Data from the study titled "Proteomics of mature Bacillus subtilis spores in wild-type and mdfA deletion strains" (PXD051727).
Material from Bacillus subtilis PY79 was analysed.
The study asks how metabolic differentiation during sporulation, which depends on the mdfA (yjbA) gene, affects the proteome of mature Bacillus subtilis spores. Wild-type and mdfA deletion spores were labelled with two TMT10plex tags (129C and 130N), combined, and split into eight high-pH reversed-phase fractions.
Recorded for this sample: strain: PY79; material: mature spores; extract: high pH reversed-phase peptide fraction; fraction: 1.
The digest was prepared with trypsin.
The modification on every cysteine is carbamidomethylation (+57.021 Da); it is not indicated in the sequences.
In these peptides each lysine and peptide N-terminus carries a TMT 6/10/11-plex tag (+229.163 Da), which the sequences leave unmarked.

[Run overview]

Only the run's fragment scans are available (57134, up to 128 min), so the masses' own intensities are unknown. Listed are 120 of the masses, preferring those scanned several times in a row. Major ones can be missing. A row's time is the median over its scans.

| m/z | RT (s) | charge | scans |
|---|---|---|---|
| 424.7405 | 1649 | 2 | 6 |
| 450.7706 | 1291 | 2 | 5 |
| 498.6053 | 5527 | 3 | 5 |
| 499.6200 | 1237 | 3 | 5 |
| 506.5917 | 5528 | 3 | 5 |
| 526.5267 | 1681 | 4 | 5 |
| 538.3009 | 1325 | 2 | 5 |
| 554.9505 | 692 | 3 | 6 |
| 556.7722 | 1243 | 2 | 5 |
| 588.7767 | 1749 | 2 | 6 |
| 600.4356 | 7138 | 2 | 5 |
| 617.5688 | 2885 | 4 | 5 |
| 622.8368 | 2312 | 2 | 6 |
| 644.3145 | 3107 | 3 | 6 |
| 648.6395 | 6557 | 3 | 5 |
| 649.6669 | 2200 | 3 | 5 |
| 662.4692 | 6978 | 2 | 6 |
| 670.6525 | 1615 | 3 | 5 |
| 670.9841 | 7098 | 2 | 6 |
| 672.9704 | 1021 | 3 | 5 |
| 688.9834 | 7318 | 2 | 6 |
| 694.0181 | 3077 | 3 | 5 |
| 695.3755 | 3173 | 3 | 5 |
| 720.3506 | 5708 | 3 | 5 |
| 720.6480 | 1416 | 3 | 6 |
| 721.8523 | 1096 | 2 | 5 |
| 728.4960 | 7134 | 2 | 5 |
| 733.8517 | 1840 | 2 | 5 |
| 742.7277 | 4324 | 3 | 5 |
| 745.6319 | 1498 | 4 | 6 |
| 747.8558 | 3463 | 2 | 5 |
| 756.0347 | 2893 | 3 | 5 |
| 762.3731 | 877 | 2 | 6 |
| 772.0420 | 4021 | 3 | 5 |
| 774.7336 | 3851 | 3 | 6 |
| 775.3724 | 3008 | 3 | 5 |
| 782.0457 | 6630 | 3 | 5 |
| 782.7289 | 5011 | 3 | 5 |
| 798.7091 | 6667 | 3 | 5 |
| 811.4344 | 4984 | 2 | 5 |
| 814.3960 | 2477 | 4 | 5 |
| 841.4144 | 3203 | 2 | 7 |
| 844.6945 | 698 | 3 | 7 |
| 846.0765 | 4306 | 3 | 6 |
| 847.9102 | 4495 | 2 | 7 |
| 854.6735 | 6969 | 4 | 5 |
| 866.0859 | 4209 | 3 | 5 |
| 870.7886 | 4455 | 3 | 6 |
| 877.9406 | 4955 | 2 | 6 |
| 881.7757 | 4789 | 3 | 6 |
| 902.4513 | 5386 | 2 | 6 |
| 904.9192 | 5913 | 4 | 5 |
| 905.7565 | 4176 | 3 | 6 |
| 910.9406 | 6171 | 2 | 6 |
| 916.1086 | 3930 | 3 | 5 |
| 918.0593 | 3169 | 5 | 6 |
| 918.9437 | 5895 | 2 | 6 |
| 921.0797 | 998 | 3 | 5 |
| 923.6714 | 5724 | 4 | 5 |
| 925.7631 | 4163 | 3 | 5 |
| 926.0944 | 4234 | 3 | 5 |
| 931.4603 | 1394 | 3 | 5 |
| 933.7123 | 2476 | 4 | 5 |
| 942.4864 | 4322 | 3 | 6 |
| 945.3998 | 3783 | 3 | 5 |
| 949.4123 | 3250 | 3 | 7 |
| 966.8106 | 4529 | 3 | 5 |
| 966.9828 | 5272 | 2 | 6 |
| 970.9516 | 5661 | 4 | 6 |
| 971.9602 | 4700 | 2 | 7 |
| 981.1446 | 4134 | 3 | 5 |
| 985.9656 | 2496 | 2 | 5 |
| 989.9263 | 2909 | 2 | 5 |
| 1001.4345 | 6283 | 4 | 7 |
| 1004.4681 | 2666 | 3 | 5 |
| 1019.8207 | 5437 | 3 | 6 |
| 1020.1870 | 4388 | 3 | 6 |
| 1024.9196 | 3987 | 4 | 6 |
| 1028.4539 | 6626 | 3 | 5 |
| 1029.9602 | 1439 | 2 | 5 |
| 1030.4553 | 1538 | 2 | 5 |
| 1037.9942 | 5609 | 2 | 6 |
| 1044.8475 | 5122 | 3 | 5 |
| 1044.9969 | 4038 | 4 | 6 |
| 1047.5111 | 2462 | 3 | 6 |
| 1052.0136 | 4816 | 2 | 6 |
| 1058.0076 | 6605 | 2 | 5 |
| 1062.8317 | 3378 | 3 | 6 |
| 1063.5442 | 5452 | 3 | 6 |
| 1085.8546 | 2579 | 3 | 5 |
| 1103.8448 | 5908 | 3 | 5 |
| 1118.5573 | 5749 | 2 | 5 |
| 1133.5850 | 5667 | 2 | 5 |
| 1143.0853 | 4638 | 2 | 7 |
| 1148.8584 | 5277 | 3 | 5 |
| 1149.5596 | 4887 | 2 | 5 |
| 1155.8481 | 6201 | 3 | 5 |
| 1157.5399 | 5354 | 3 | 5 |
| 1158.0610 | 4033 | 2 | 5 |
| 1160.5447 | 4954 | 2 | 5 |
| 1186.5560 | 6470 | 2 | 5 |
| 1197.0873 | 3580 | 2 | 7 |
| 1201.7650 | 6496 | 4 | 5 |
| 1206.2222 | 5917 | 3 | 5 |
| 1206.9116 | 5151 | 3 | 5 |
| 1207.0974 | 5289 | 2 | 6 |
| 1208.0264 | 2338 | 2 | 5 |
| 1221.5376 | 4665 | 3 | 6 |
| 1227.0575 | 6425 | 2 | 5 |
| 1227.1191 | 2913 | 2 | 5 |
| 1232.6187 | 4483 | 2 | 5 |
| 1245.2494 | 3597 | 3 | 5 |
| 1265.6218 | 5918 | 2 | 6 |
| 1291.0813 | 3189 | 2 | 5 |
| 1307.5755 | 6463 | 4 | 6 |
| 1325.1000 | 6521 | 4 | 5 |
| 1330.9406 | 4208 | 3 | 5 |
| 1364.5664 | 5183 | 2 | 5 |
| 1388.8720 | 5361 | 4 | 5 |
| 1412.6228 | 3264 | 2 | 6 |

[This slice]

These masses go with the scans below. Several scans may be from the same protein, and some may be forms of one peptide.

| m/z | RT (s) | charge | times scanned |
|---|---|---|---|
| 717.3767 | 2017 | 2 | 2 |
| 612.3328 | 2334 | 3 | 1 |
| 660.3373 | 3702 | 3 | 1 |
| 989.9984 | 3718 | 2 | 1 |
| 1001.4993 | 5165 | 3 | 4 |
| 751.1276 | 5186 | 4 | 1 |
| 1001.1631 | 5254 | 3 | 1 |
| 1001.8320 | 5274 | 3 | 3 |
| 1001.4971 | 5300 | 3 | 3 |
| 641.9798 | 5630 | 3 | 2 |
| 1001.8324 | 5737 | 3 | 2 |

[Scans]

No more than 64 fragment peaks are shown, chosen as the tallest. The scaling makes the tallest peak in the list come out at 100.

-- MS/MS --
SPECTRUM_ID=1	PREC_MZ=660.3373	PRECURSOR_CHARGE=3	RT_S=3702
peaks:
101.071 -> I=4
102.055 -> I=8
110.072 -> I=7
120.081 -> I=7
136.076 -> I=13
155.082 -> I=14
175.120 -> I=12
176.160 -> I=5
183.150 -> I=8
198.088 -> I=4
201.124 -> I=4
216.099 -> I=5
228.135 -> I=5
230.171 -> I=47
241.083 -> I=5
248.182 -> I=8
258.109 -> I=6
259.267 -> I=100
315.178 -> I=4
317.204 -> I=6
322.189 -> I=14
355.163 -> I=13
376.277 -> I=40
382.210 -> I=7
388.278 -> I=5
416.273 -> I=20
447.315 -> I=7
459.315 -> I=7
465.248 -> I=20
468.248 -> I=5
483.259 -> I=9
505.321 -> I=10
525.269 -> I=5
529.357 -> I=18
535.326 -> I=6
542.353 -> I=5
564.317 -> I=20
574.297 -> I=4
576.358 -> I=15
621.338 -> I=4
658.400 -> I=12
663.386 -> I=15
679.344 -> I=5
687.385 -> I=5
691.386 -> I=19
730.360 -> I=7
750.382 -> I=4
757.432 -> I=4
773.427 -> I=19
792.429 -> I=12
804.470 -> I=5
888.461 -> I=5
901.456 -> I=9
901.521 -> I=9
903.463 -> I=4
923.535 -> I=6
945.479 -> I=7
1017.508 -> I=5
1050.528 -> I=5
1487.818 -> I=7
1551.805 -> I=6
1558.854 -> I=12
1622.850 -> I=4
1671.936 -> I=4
Candidate: SVIEDDGNQEVIEFR (high, 99%)
From: Uncharacterized beta-barrel protein YwiB (ywiB, O07624)
Fragment ions: cleaved tag 230.17, b2 416.27, y4 564.32, b5 773.43, b3 529.36, y5 663.39, y2 322.19, y6 792.43, b4 658.40, y1 175.12, immonium E 102.06, immonium F 120.08, b7 945.48, b1 317.20, b6 888.46, y8-NH3 1017.51, a2 388.28, immonium Q 101.07, y7-NH3 903.46

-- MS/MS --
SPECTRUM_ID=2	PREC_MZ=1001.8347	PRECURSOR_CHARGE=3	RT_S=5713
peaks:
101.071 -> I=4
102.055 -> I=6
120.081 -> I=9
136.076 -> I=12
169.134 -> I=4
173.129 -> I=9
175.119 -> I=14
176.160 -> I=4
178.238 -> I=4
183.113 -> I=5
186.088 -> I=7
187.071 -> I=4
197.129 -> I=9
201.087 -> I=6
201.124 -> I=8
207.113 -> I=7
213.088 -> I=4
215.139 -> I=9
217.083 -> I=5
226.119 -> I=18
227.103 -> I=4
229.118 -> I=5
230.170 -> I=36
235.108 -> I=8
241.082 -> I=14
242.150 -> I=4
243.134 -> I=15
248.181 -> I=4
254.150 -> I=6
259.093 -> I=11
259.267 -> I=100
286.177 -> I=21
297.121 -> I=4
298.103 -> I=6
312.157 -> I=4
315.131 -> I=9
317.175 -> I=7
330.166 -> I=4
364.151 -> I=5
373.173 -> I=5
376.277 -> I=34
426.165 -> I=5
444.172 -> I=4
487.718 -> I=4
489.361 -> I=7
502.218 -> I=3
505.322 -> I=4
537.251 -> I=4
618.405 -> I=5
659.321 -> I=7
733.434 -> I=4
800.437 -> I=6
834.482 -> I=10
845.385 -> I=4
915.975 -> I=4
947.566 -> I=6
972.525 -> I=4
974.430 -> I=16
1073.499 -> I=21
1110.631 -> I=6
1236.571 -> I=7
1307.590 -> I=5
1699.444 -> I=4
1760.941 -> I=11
Candidate: AN[+0.9840]ENGEEVYAELASQGYITDEIK picked at isotope +1 (fairly high, 85%)
From: Putative NAD(P)H nitroreductase YodC (yodC, P81102)
Fragment ions: cleaved tag 230.17, y1 376.28, b8 1073.50, b7 974.43, immonium Y 136.08, y5 834.48, b9 1236.57, b4 659.32, y2 489.36, immonium E 102.06, y7 1110.63, y6 947.57, y3 618.41, int. YAE 364.15, b10 1307.59, int. ITD 330.17, y4 733.43, immonium Q 101.07, b6 845.39, int. ITD-H2O 312.16

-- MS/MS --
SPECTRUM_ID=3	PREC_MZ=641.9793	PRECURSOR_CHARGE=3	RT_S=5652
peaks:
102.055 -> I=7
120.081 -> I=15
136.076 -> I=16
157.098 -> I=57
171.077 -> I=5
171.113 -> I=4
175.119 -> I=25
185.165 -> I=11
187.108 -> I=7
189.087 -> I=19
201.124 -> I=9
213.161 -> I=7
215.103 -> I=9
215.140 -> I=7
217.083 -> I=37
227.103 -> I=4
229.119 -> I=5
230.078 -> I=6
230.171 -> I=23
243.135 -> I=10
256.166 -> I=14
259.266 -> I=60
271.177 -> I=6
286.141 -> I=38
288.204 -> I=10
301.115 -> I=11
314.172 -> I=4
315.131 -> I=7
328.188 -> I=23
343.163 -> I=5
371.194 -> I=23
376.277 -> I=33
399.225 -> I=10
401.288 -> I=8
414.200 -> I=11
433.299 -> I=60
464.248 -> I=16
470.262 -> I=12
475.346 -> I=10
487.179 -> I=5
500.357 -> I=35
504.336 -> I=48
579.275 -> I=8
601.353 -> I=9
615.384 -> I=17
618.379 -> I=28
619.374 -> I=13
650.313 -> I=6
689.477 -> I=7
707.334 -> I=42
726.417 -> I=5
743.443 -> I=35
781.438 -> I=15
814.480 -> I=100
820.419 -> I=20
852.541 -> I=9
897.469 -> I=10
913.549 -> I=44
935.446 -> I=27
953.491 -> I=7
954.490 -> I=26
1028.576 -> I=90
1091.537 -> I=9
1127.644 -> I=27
Candidate: unknown

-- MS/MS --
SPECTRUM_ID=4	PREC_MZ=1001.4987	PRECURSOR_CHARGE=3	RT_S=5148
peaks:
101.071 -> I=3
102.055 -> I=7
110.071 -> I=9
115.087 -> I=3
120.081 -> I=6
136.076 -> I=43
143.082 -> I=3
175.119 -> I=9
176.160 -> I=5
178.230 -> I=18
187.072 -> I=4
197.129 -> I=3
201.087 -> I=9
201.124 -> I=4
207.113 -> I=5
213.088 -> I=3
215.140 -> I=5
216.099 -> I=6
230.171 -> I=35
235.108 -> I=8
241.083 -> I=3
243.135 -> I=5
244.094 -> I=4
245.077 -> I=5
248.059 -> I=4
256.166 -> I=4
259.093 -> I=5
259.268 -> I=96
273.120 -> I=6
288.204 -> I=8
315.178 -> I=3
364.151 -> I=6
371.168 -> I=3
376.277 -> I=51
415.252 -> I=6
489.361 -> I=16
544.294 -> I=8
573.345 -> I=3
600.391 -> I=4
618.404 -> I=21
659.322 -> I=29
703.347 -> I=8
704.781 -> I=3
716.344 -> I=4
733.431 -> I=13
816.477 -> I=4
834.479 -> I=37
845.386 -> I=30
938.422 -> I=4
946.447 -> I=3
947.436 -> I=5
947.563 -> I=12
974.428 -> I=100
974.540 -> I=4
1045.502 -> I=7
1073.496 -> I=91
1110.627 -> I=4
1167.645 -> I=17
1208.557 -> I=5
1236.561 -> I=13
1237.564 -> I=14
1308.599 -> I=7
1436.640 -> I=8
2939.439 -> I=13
Candidate: ANEN[+0.9840]GEEVYAELASQGYITDEIK (high, 99%)
From: Putative NAD(P)H nitroreductase YodC (yodC, P81102)
Fragment ions: b7 974.43, b8 1073.50, y1 376.28, immonium Y 136.08, y5 834.48, cleaved tag 230.17, b6 845.39, b4 659.32, y3 618.40, y8 1167.65, y2 489.36, b9 iso1 1237.56, b9 1236.56, y4 733.43, y6 947.56, int. AE 201.09, int. YA 235.11, b3 544.29, b11 1436.64, a8 1045.50, immonium E 102.06, int. SQG 273.12, int. YAE 364.15, int. SQ 216.10, b2 415.25, int. YA-CO 207.11, int. IT 215.14, int. EE 259.09, int. EL 243.14, int. EN[+0.9840] 245.08, y3-H2O 600.39, b5 716.34, int. NE 244.09, int. GE 187.07, y7 1110.63, int. EE-H2O 241.08, int. IT-H2O 197.13, immonium Q 101.07

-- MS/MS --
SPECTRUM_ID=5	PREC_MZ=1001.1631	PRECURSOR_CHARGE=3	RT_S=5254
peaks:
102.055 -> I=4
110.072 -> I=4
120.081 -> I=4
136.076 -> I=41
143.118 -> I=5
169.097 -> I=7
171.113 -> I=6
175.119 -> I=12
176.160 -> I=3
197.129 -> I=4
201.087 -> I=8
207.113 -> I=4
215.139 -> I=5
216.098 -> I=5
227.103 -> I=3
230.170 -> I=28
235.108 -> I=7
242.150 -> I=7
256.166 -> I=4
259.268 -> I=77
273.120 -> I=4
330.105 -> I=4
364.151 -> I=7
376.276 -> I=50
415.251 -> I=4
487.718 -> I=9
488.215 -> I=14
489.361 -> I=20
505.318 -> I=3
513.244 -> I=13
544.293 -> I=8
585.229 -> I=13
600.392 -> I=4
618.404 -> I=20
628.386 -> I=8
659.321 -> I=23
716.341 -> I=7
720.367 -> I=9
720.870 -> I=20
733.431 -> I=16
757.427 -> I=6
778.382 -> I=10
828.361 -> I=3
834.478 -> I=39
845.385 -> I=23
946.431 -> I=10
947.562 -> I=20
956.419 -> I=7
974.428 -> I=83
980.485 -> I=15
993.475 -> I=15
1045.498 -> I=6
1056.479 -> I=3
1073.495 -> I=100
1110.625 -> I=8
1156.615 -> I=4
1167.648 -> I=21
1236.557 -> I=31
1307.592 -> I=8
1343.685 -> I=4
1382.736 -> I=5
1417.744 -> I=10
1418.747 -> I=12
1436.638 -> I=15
Relative to scan 4, this peptide measures about 1.01 Da lighter. Recurring here: scan 4's y1, y2, y3, y4, y5, y6, y7 and y8.
Candidate: ANENGEEVYAELASQGYITDEIK (fairly high, 90%)
From: Putative NAD(P)H nitroreductase YodC (yodC, P81102)
Fragment ions: y1 376.28, immonium Y 136.08, y5 834.48, cleaved tag 230.17, y8 1167.65, y2 489.36, y3 618.40, y6 947.56, y4 733.43, b3 544.29, y7 1110.63, b7-NH3 956.42, int. YAE 364.15, y10 1382.74, immonium E 102.06, y3-H2O 600.39, b2 415.25, int. SQG 273.12

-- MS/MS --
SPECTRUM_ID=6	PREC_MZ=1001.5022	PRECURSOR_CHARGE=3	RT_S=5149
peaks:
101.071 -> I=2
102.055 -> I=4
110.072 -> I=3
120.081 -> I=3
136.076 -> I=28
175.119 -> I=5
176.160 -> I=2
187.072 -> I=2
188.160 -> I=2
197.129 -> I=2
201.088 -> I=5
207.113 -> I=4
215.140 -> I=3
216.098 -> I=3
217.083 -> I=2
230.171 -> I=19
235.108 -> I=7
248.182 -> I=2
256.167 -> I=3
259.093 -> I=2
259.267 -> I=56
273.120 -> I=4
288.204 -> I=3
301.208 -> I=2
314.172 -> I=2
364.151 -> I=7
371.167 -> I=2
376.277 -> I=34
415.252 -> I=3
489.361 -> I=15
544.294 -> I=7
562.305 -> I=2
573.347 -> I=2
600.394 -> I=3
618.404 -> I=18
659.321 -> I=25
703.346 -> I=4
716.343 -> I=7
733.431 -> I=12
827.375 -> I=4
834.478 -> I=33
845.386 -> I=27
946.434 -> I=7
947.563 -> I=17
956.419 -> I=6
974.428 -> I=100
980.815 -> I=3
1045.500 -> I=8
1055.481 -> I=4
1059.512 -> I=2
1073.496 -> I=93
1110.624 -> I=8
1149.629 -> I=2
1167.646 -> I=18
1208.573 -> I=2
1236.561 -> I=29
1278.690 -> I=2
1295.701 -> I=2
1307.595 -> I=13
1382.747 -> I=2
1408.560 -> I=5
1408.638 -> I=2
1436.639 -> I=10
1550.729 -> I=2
The same precursor as scan 4 and at about the same time. Shared peaks include scan 4's y1, y2, y3, y4, y5, y6, y7 and y8.
Candidate: ANEN[+0.9840]GEEVYAELASQGYITDEIK (high, 99%)
From: Putative NAD(P)H nitroreductase YodC (yodC, P81102)
Fragment ions: b7 974.43, b8 1073.50, y1 376.28, y5 834.48, b9 1236.56, immonium Y 136.08, b6 845.39, b4 659.32, cleaved tag 230.17, y8 1167.65, y3 618.40, y6 947.56, y2 489.36, b10 1307.60, y4 733.43, b11 1436.64, y7 1110.62, a8 1045.50, a7 946.43, int. YA 235.11, int. YAE 364.15, b5 716.34, b3 544.29, b7-H2O 956.42, int. AE 201.09, int. YA-CO 207.11, immonium E 102.06, b8-H2O 1055.48, int. SQG 273.12, b6-H2O 827.38, b2 415.25, y3-H2O 600.39, int. SQ 216.10, int. IT 215.14, y9-NH3 1278.69, y10 1382.75, b1 301.21, int. IT-H2O 197.13, immonium Q 101.07, int. AEL 314.17, y8-H2O 1149.63, int. EE 259.09, y9 1295.70, a9 1208.57, a11 1408.64, int. TD 217.08, int. GE 187.07

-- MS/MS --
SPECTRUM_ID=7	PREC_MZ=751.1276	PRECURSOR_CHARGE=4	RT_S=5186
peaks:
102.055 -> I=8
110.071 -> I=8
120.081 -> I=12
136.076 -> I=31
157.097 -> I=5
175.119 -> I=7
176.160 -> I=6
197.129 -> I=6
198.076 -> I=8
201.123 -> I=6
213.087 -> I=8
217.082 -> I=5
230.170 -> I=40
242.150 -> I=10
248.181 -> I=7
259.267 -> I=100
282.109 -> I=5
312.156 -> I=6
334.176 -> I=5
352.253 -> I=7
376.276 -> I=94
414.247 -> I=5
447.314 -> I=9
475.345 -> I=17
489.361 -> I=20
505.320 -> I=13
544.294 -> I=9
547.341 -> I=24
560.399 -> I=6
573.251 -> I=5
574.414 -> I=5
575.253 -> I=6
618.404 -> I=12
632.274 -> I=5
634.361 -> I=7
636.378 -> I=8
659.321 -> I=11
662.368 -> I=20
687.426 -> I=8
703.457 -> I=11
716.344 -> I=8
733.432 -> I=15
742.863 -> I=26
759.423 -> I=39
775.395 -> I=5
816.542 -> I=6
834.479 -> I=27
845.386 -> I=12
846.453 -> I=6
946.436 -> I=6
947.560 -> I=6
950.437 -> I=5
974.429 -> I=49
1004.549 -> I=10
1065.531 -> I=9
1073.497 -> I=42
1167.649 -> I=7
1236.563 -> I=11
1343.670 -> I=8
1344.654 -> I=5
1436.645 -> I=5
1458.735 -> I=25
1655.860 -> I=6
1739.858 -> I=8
Same neutral mass as scan 5, at another charge. Shared peaks include scan 5's b3, y1, y2, y3, y4, y5, y6 and y8.
Candidate: ANENGEEVYAELASQGYITDEIK (fairly high, 90%)
From: Putative NAD(P)H nitroreductase YodC (yodC, P81102)
Fragment ions: y1 376.28, cleaved tag 230.17, immonium Y 136.08, y5 834.48, y2 489.36, y4 733.43, y3 618.40, b3 544.29, immonium E 102.06, y8 1167.65, y6 947.56, int. VYA 334.18

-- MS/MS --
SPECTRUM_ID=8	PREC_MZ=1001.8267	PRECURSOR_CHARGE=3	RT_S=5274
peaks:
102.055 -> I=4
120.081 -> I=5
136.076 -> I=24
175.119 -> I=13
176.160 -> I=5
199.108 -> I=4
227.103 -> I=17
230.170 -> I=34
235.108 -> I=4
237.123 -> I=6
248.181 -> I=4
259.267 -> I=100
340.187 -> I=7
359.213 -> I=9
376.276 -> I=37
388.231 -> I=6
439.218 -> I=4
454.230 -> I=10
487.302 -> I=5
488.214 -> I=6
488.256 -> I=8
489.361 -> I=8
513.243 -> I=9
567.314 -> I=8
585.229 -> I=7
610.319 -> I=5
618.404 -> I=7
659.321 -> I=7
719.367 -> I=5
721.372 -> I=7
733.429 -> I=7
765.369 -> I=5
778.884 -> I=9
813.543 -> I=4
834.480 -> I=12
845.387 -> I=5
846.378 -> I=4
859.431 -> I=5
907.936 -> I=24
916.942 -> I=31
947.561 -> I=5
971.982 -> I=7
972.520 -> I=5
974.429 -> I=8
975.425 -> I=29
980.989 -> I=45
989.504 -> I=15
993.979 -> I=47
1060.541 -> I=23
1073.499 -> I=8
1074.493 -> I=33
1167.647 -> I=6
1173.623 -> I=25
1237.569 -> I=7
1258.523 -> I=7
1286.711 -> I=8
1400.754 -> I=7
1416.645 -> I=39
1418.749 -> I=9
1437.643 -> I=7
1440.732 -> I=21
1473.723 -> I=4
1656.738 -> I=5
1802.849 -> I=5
Candidate: no reliable match

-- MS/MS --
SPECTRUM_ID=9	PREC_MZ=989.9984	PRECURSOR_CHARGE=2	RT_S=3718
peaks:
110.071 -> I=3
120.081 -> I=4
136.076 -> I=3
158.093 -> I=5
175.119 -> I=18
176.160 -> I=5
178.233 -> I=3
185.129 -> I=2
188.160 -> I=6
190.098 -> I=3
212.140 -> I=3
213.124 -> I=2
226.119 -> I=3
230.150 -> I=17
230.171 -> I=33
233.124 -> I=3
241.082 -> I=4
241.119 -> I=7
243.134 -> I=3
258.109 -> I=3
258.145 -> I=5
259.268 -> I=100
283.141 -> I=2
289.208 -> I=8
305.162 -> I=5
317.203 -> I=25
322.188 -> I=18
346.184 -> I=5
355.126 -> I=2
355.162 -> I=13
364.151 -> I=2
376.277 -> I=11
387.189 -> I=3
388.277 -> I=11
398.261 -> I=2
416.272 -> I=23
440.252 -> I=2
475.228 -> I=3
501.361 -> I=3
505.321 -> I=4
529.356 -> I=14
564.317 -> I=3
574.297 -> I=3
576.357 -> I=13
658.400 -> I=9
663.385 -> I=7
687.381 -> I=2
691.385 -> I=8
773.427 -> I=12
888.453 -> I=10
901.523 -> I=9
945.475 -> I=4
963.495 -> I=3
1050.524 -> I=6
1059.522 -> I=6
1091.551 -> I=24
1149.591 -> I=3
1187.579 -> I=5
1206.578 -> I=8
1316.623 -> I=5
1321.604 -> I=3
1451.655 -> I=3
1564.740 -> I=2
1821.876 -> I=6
The same neutral mass as scan 1, in a different charge state and at about the same time. Recurring here: scan 1's b4, b5, b6, b7, y1, y2, y4 and y5.
Candidate: SVIEDDGNQEVIEFR (high, 99%)
From: Uncharacterized beta-barrel protein YwiB (ywiB, O07624)
Fragment ions: cleaved tag 230.17, b1 317.20, y9 1091.55, b2 416.27, y2 322.19, y1 175.12, b3 529.36, b5 773.43, a2 388.28, b6 888.45, b4 658.40, y10 1206.58, a1 289.21, y5 663.39, b8 1059.52, b9 1187.58, b10 1316.62, y1-NH3 158.09, y2-NH3 305.16, b7 945.48, immonium F 120.08, int. QE 258.11, a3 501.36, int. IE 243.13, y4 564.32, y11 1321.60, b2-H2O 398.26

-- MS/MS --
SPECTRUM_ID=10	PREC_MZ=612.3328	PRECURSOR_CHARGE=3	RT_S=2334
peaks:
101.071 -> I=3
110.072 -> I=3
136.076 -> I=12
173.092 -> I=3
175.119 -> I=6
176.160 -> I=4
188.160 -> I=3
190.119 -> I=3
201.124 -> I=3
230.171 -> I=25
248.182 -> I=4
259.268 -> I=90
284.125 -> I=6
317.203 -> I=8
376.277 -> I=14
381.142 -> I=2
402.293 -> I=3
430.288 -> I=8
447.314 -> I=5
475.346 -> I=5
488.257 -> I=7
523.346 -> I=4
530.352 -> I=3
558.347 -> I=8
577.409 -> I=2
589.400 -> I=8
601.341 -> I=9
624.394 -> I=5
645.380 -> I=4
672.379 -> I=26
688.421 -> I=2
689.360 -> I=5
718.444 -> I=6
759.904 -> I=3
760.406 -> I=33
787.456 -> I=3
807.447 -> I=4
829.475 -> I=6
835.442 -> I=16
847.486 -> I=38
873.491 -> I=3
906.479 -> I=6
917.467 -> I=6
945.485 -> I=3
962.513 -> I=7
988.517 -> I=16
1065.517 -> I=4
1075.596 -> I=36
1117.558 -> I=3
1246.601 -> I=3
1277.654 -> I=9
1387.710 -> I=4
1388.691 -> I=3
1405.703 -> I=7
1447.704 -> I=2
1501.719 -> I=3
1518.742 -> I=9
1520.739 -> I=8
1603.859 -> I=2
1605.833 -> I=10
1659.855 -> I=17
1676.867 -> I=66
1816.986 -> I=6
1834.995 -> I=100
Candidate: SIQSDLDEEKGR (high, 99%)
From: Uncharacterized beta-barrel protein YwiB (ywiB, O07624)
Fragment ions: precursor 1835.00, y5 847.49, y7 1075.60, b5 760.41, cleaved tag 230.17, b7 988.52, y9 1277.65, y3 589.40, b3 558.35, b1 317.20, b2 430.29, y6 962.51, y4 718.44, y5-H2O 829.48, y1 175.12, y10-H2O 1387.71, b4 645.38, y6-NH3 945.49, y11 2+ 759.90, y10-NH3 1388.69, b9 1246.60, b8 1117.56, b6 873.49, immonium Q 101.07, a2 402.29, a3 530.35, b10 1603.86

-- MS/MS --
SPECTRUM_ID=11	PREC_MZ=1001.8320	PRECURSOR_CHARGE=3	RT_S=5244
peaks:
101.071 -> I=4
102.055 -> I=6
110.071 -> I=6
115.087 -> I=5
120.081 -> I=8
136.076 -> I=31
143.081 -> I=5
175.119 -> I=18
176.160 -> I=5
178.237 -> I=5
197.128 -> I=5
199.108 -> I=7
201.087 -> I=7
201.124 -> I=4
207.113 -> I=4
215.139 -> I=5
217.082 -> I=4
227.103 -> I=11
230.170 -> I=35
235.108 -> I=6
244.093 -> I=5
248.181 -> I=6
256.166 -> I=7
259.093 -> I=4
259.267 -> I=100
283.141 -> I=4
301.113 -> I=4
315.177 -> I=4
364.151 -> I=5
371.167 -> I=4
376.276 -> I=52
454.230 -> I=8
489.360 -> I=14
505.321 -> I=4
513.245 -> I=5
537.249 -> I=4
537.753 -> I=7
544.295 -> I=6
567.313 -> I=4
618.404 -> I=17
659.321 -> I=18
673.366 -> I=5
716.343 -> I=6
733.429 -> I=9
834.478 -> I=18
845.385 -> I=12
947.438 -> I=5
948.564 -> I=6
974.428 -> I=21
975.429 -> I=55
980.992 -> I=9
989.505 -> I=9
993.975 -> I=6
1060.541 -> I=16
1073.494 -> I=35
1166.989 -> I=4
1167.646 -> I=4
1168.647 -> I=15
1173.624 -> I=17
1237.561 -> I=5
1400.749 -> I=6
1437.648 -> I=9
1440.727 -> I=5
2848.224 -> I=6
Candidate: ANEN[+0.9840]GEEVYAELASQGYITDEIK picked at isotope +1 (medium, 75%); or ANEN[+0.9840]GEEVYAELASQ[+0.9840]GYITDEIK (very low, 15%)
From: Putative NAD(P)H nitroreductase YodC (yodC, P81102)
Fragment ions under the best match: b7 iso1 975.43, y1 376.28, cleaved tag 230.17, b8 1073.49, immonium Y 136.08, b7 974.43, y5 834.48, b4 659.32, y3 618.40, y8 iso1 1168.65, y2 489.36, b6 845.39, y4 733.43, b3 544.30, immonium E 102.06, b5 716.34, int. YAE 364.15, y8 1167.65, immonium Q 101.07

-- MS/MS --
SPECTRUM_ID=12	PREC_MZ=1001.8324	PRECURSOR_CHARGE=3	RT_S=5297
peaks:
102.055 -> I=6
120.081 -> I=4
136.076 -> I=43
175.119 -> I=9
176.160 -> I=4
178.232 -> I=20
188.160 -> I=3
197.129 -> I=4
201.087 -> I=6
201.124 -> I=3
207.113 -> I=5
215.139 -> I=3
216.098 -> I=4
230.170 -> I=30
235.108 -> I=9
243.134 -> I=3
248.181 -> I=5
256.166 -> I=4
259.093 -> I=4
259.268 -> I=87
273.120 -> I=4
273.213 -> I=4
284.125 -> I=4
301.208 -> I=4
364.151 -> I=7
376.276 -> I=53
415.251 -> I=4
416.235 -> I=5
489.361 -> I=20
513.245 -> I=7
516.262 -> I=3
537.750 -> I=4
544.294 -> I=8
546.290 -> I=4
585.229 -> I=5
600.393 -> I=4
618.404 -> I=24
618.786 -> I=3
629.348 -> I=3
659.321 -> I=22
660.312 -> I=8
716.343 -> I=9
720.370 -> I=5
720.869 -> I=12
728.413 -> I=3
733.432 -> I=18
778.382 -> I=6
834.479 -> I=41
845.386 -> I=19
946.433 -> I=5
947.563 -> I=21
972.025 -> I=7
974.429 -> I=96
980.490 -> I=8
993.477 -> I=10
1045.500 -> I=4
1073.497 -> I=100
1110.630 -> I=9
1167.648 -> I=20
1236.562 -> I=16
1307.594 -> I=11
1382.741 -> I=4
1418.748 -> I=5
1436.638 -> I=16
Candidate: ANEN[+0.9840]GEEVYAELASQGYITDEIK picked at isotope +1 (fairly high, 90%)
From: Putative NAD(P)H nitroreductase YodC (yodC, P81102)
Fragment ions: b8 1073.50, b7 974.43, y1 376.28, immonium Y 136.08, y5 834.48, cleaved tag 230.17, y3 618.40, b4 659.32, y6 947.56, y8 1167.65, y2 489.36, b6 845.39, y4 733.43, b11 1436.64, b9 1236.56, b10 1307.59, y7 1110.63, int. YA 235.11, b5 716.34, b3 544.29, int. YAE 364.15, immonium E 102.06, int. AE 201.09, int. YA-CO 207.11, a7 946.43, int. SQG 273.12, y3-H2O 600.39, y10 1382.74, b1 301.21, int. SQ 216.10, int. IT-H2O 197.13, int. EE 259.09, a8 1045.50, a1 273.21, b2 415.25, int. IT 215.14, int. EL 243.13

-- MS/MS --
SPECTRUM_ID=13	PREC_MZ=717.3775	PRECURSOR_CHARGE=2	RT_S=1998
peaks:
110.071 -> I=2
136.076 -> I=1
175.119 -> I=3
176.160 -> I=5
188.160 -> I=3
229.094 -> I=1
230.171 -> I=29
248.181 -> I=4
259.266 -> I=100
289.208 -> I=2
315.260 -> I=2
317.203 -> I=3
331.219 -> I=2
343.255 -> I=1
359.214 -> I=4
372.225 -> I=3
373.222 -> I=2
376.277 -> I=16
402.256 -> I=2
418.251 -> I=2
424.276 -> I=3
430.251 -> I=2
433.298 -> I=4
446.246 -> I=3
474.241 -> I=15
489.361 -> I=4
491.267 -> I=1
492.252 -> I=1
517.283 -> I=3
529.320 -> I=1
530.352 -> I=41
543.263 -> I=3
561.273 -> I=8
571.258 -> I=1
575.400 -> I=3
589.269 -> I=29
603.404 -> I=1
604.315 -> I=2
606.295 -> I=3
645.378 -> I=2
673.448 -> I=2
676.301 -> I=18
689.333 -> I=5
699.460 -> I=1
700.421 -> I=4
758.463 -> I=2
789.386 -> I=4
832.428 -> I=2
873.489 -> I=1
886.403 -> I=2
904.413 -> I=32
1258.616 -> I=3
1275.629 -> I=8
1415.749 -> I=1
Candidate: SEDDLDPGK (high, 99%)
From: Thiol-disulfide oxidoreductase YkuV (ykuV, O31699)
Fragment ions: y3 530.35, b6 904.41, cleaved tag 230.17, b4 676.30, y1 376.28, b3 561.27, y2 433.30, b5 789.39, b3-H2O 543.26, b2 446.25, b1 317.20, b6-H2O 886.40, a2 418.25, a1 289.21, y4 645.38, y5 758.46, y6 873.49

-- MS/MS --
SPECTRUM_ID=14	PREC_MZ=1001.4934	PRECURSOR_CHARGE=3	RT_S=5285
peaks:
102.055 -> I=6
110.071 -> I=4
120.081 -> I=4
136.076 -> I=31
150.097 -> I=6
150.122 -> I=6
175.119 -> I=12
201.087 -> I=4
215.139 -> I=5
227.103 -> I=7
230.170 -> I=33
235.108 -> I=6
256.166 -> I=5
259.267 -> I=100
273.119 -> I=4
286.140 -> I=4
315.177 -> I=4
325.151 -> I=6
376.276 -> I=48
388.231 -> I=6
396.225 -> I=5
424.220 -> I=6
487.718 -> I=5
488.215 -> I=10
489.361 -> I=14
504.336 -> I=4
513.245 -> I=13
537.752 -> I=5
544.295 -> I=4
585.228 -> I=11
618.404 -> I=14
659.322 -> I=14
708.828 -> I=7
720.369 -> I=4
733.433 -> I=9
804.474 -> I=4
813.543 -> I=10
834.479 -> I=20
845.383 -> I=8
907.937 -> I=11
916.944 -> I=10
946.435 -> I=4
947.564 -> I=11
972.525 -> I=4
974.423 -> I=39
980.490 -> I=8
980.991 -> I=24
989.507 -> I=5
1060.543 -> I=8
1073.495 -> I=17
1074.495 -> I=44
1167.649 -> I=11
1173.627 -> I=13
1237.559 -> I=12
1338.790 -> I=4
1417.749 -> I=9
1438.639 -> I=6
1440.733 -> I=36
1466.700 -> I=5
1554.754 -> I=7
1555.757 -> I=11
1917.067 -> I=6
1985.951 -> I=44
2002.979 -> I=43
Same precursor as scan 4, but 2 min later. Recurring here: that scan's b8, y1, y2, y3, y4, y5, y6 and y8.
Candidate: ANEN[+0.9840]GEEVYAELASQGYITDEIK (fairly high, 90%)
From: Putative NAD(P)H nitroreductase YodC (yodC, P81102)
Fragment ions: y1 376.28, b7 974.42, cleaved tag 230.17, immonium Y 136.08, y5 834.48, b8 1073.50, y3 618.40, y2 489.36, b4 659.32, y6 947.56, y8 1167.65, y4 733.43, b6 845.38, immonium E 102.06, b3 544.30, int. SQG 273.12, a7 946.44

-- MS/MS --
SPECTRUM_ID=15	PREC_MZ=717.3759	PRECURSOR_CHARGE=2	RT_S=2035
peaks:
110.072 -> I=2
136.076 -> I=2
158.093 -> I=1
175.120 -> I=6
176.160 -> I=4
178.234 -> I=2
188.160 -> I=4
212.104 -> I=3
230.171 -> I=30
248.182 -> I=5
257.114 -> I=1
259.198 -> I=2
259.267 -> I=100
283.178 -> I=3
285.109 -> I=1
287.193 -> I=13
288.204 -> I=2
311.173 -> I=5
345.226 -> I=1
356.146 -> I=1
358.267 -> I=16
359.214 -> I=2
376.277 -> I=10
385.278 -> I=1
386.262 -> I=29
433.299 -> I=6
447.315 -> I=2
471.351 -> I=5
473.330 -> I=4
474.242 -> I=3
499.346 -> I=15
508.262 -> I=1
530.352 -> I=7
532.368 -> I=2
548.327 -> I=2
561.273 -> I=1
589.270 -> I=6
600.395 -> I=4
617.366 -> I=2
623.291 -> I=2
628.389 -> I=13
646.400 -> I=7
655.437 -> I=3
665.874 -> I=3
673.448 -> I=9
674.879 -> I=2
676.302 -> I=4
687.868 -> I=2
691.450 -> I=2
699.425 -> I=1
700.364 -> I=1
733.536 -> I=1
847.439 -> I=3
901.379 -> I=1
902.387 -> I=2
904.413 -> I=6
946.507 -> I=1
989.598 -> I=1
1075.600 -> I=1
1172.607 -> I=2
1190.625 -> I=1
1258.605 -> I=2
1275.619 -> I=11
The same precursor as scan 13. The peaks in common include scan 13's b3, b4, b6, y1, y2 and y3.
Candidate: SEDDLDPGK (fairly high, 90%)
From: Thiol-disulfide oxidoreductase YkuV (ykuV, O31699)
Fragment ions: cleaved tag 230.17, y1-H2O 358.27, y1 376.28, y3 530.35, b6 904.41, y2 433.30, b4 676.30, b3 561.27

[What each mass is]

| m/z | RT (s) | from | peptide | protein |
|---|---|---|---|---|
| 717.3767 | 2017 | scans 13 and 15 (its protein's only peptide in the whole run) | SEDDLDPGK | ykuV (rests on one peptide) |
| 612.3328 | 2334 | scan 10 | SIQSDLDEEKGR | ywiB |
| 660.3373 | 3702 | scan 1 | SVIEDDGNQEVIEFR | ywiB |
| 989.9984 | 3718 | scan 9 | SVIEDDGNQEVIEFR | ywiB |
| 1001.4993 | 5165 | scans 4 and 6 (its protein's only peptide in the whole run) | ANEN[+0.9840]GEEVYAELASQGYITDEIK | yodC (rests on one peptide) |
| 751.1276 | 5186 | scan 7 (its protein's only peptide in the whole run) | ANENGEEVYAELASQGYITDEIK | yodC (rests on one peptide) |
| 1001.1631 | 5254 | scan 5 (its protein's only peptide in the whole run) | ANENGEEVYAELASQGYITDEIK | yodC (rests on one peptide) |
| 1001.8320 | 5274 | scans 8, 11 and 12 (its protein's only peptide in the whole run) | ANEN[+0.9840]GEEVYAELASQGYITDEIK picked at isotope +1 | yodC (rests on one peptide) |
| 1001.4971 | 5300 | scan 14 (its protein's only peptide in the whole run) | ANEN[+0.9840]GEEVYAELASQGYITDEIK | yodC (rests on one peptide) |
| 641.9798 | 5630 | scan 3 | unknown | - |
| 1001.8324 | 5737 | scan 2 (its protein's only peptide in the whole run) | AN[+0.9840]ENGEEVYAELASQGYITDEIK picked at isotope +1 | yodC (rests on one peptide) |

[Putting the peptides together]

- Scans 1, 9 and 10: 2 peptides of Uncharacterized beta-barrel protein YwiB (ywiB, O07624). These scans cover residues 13-27 and 102-113 of its 142 residues.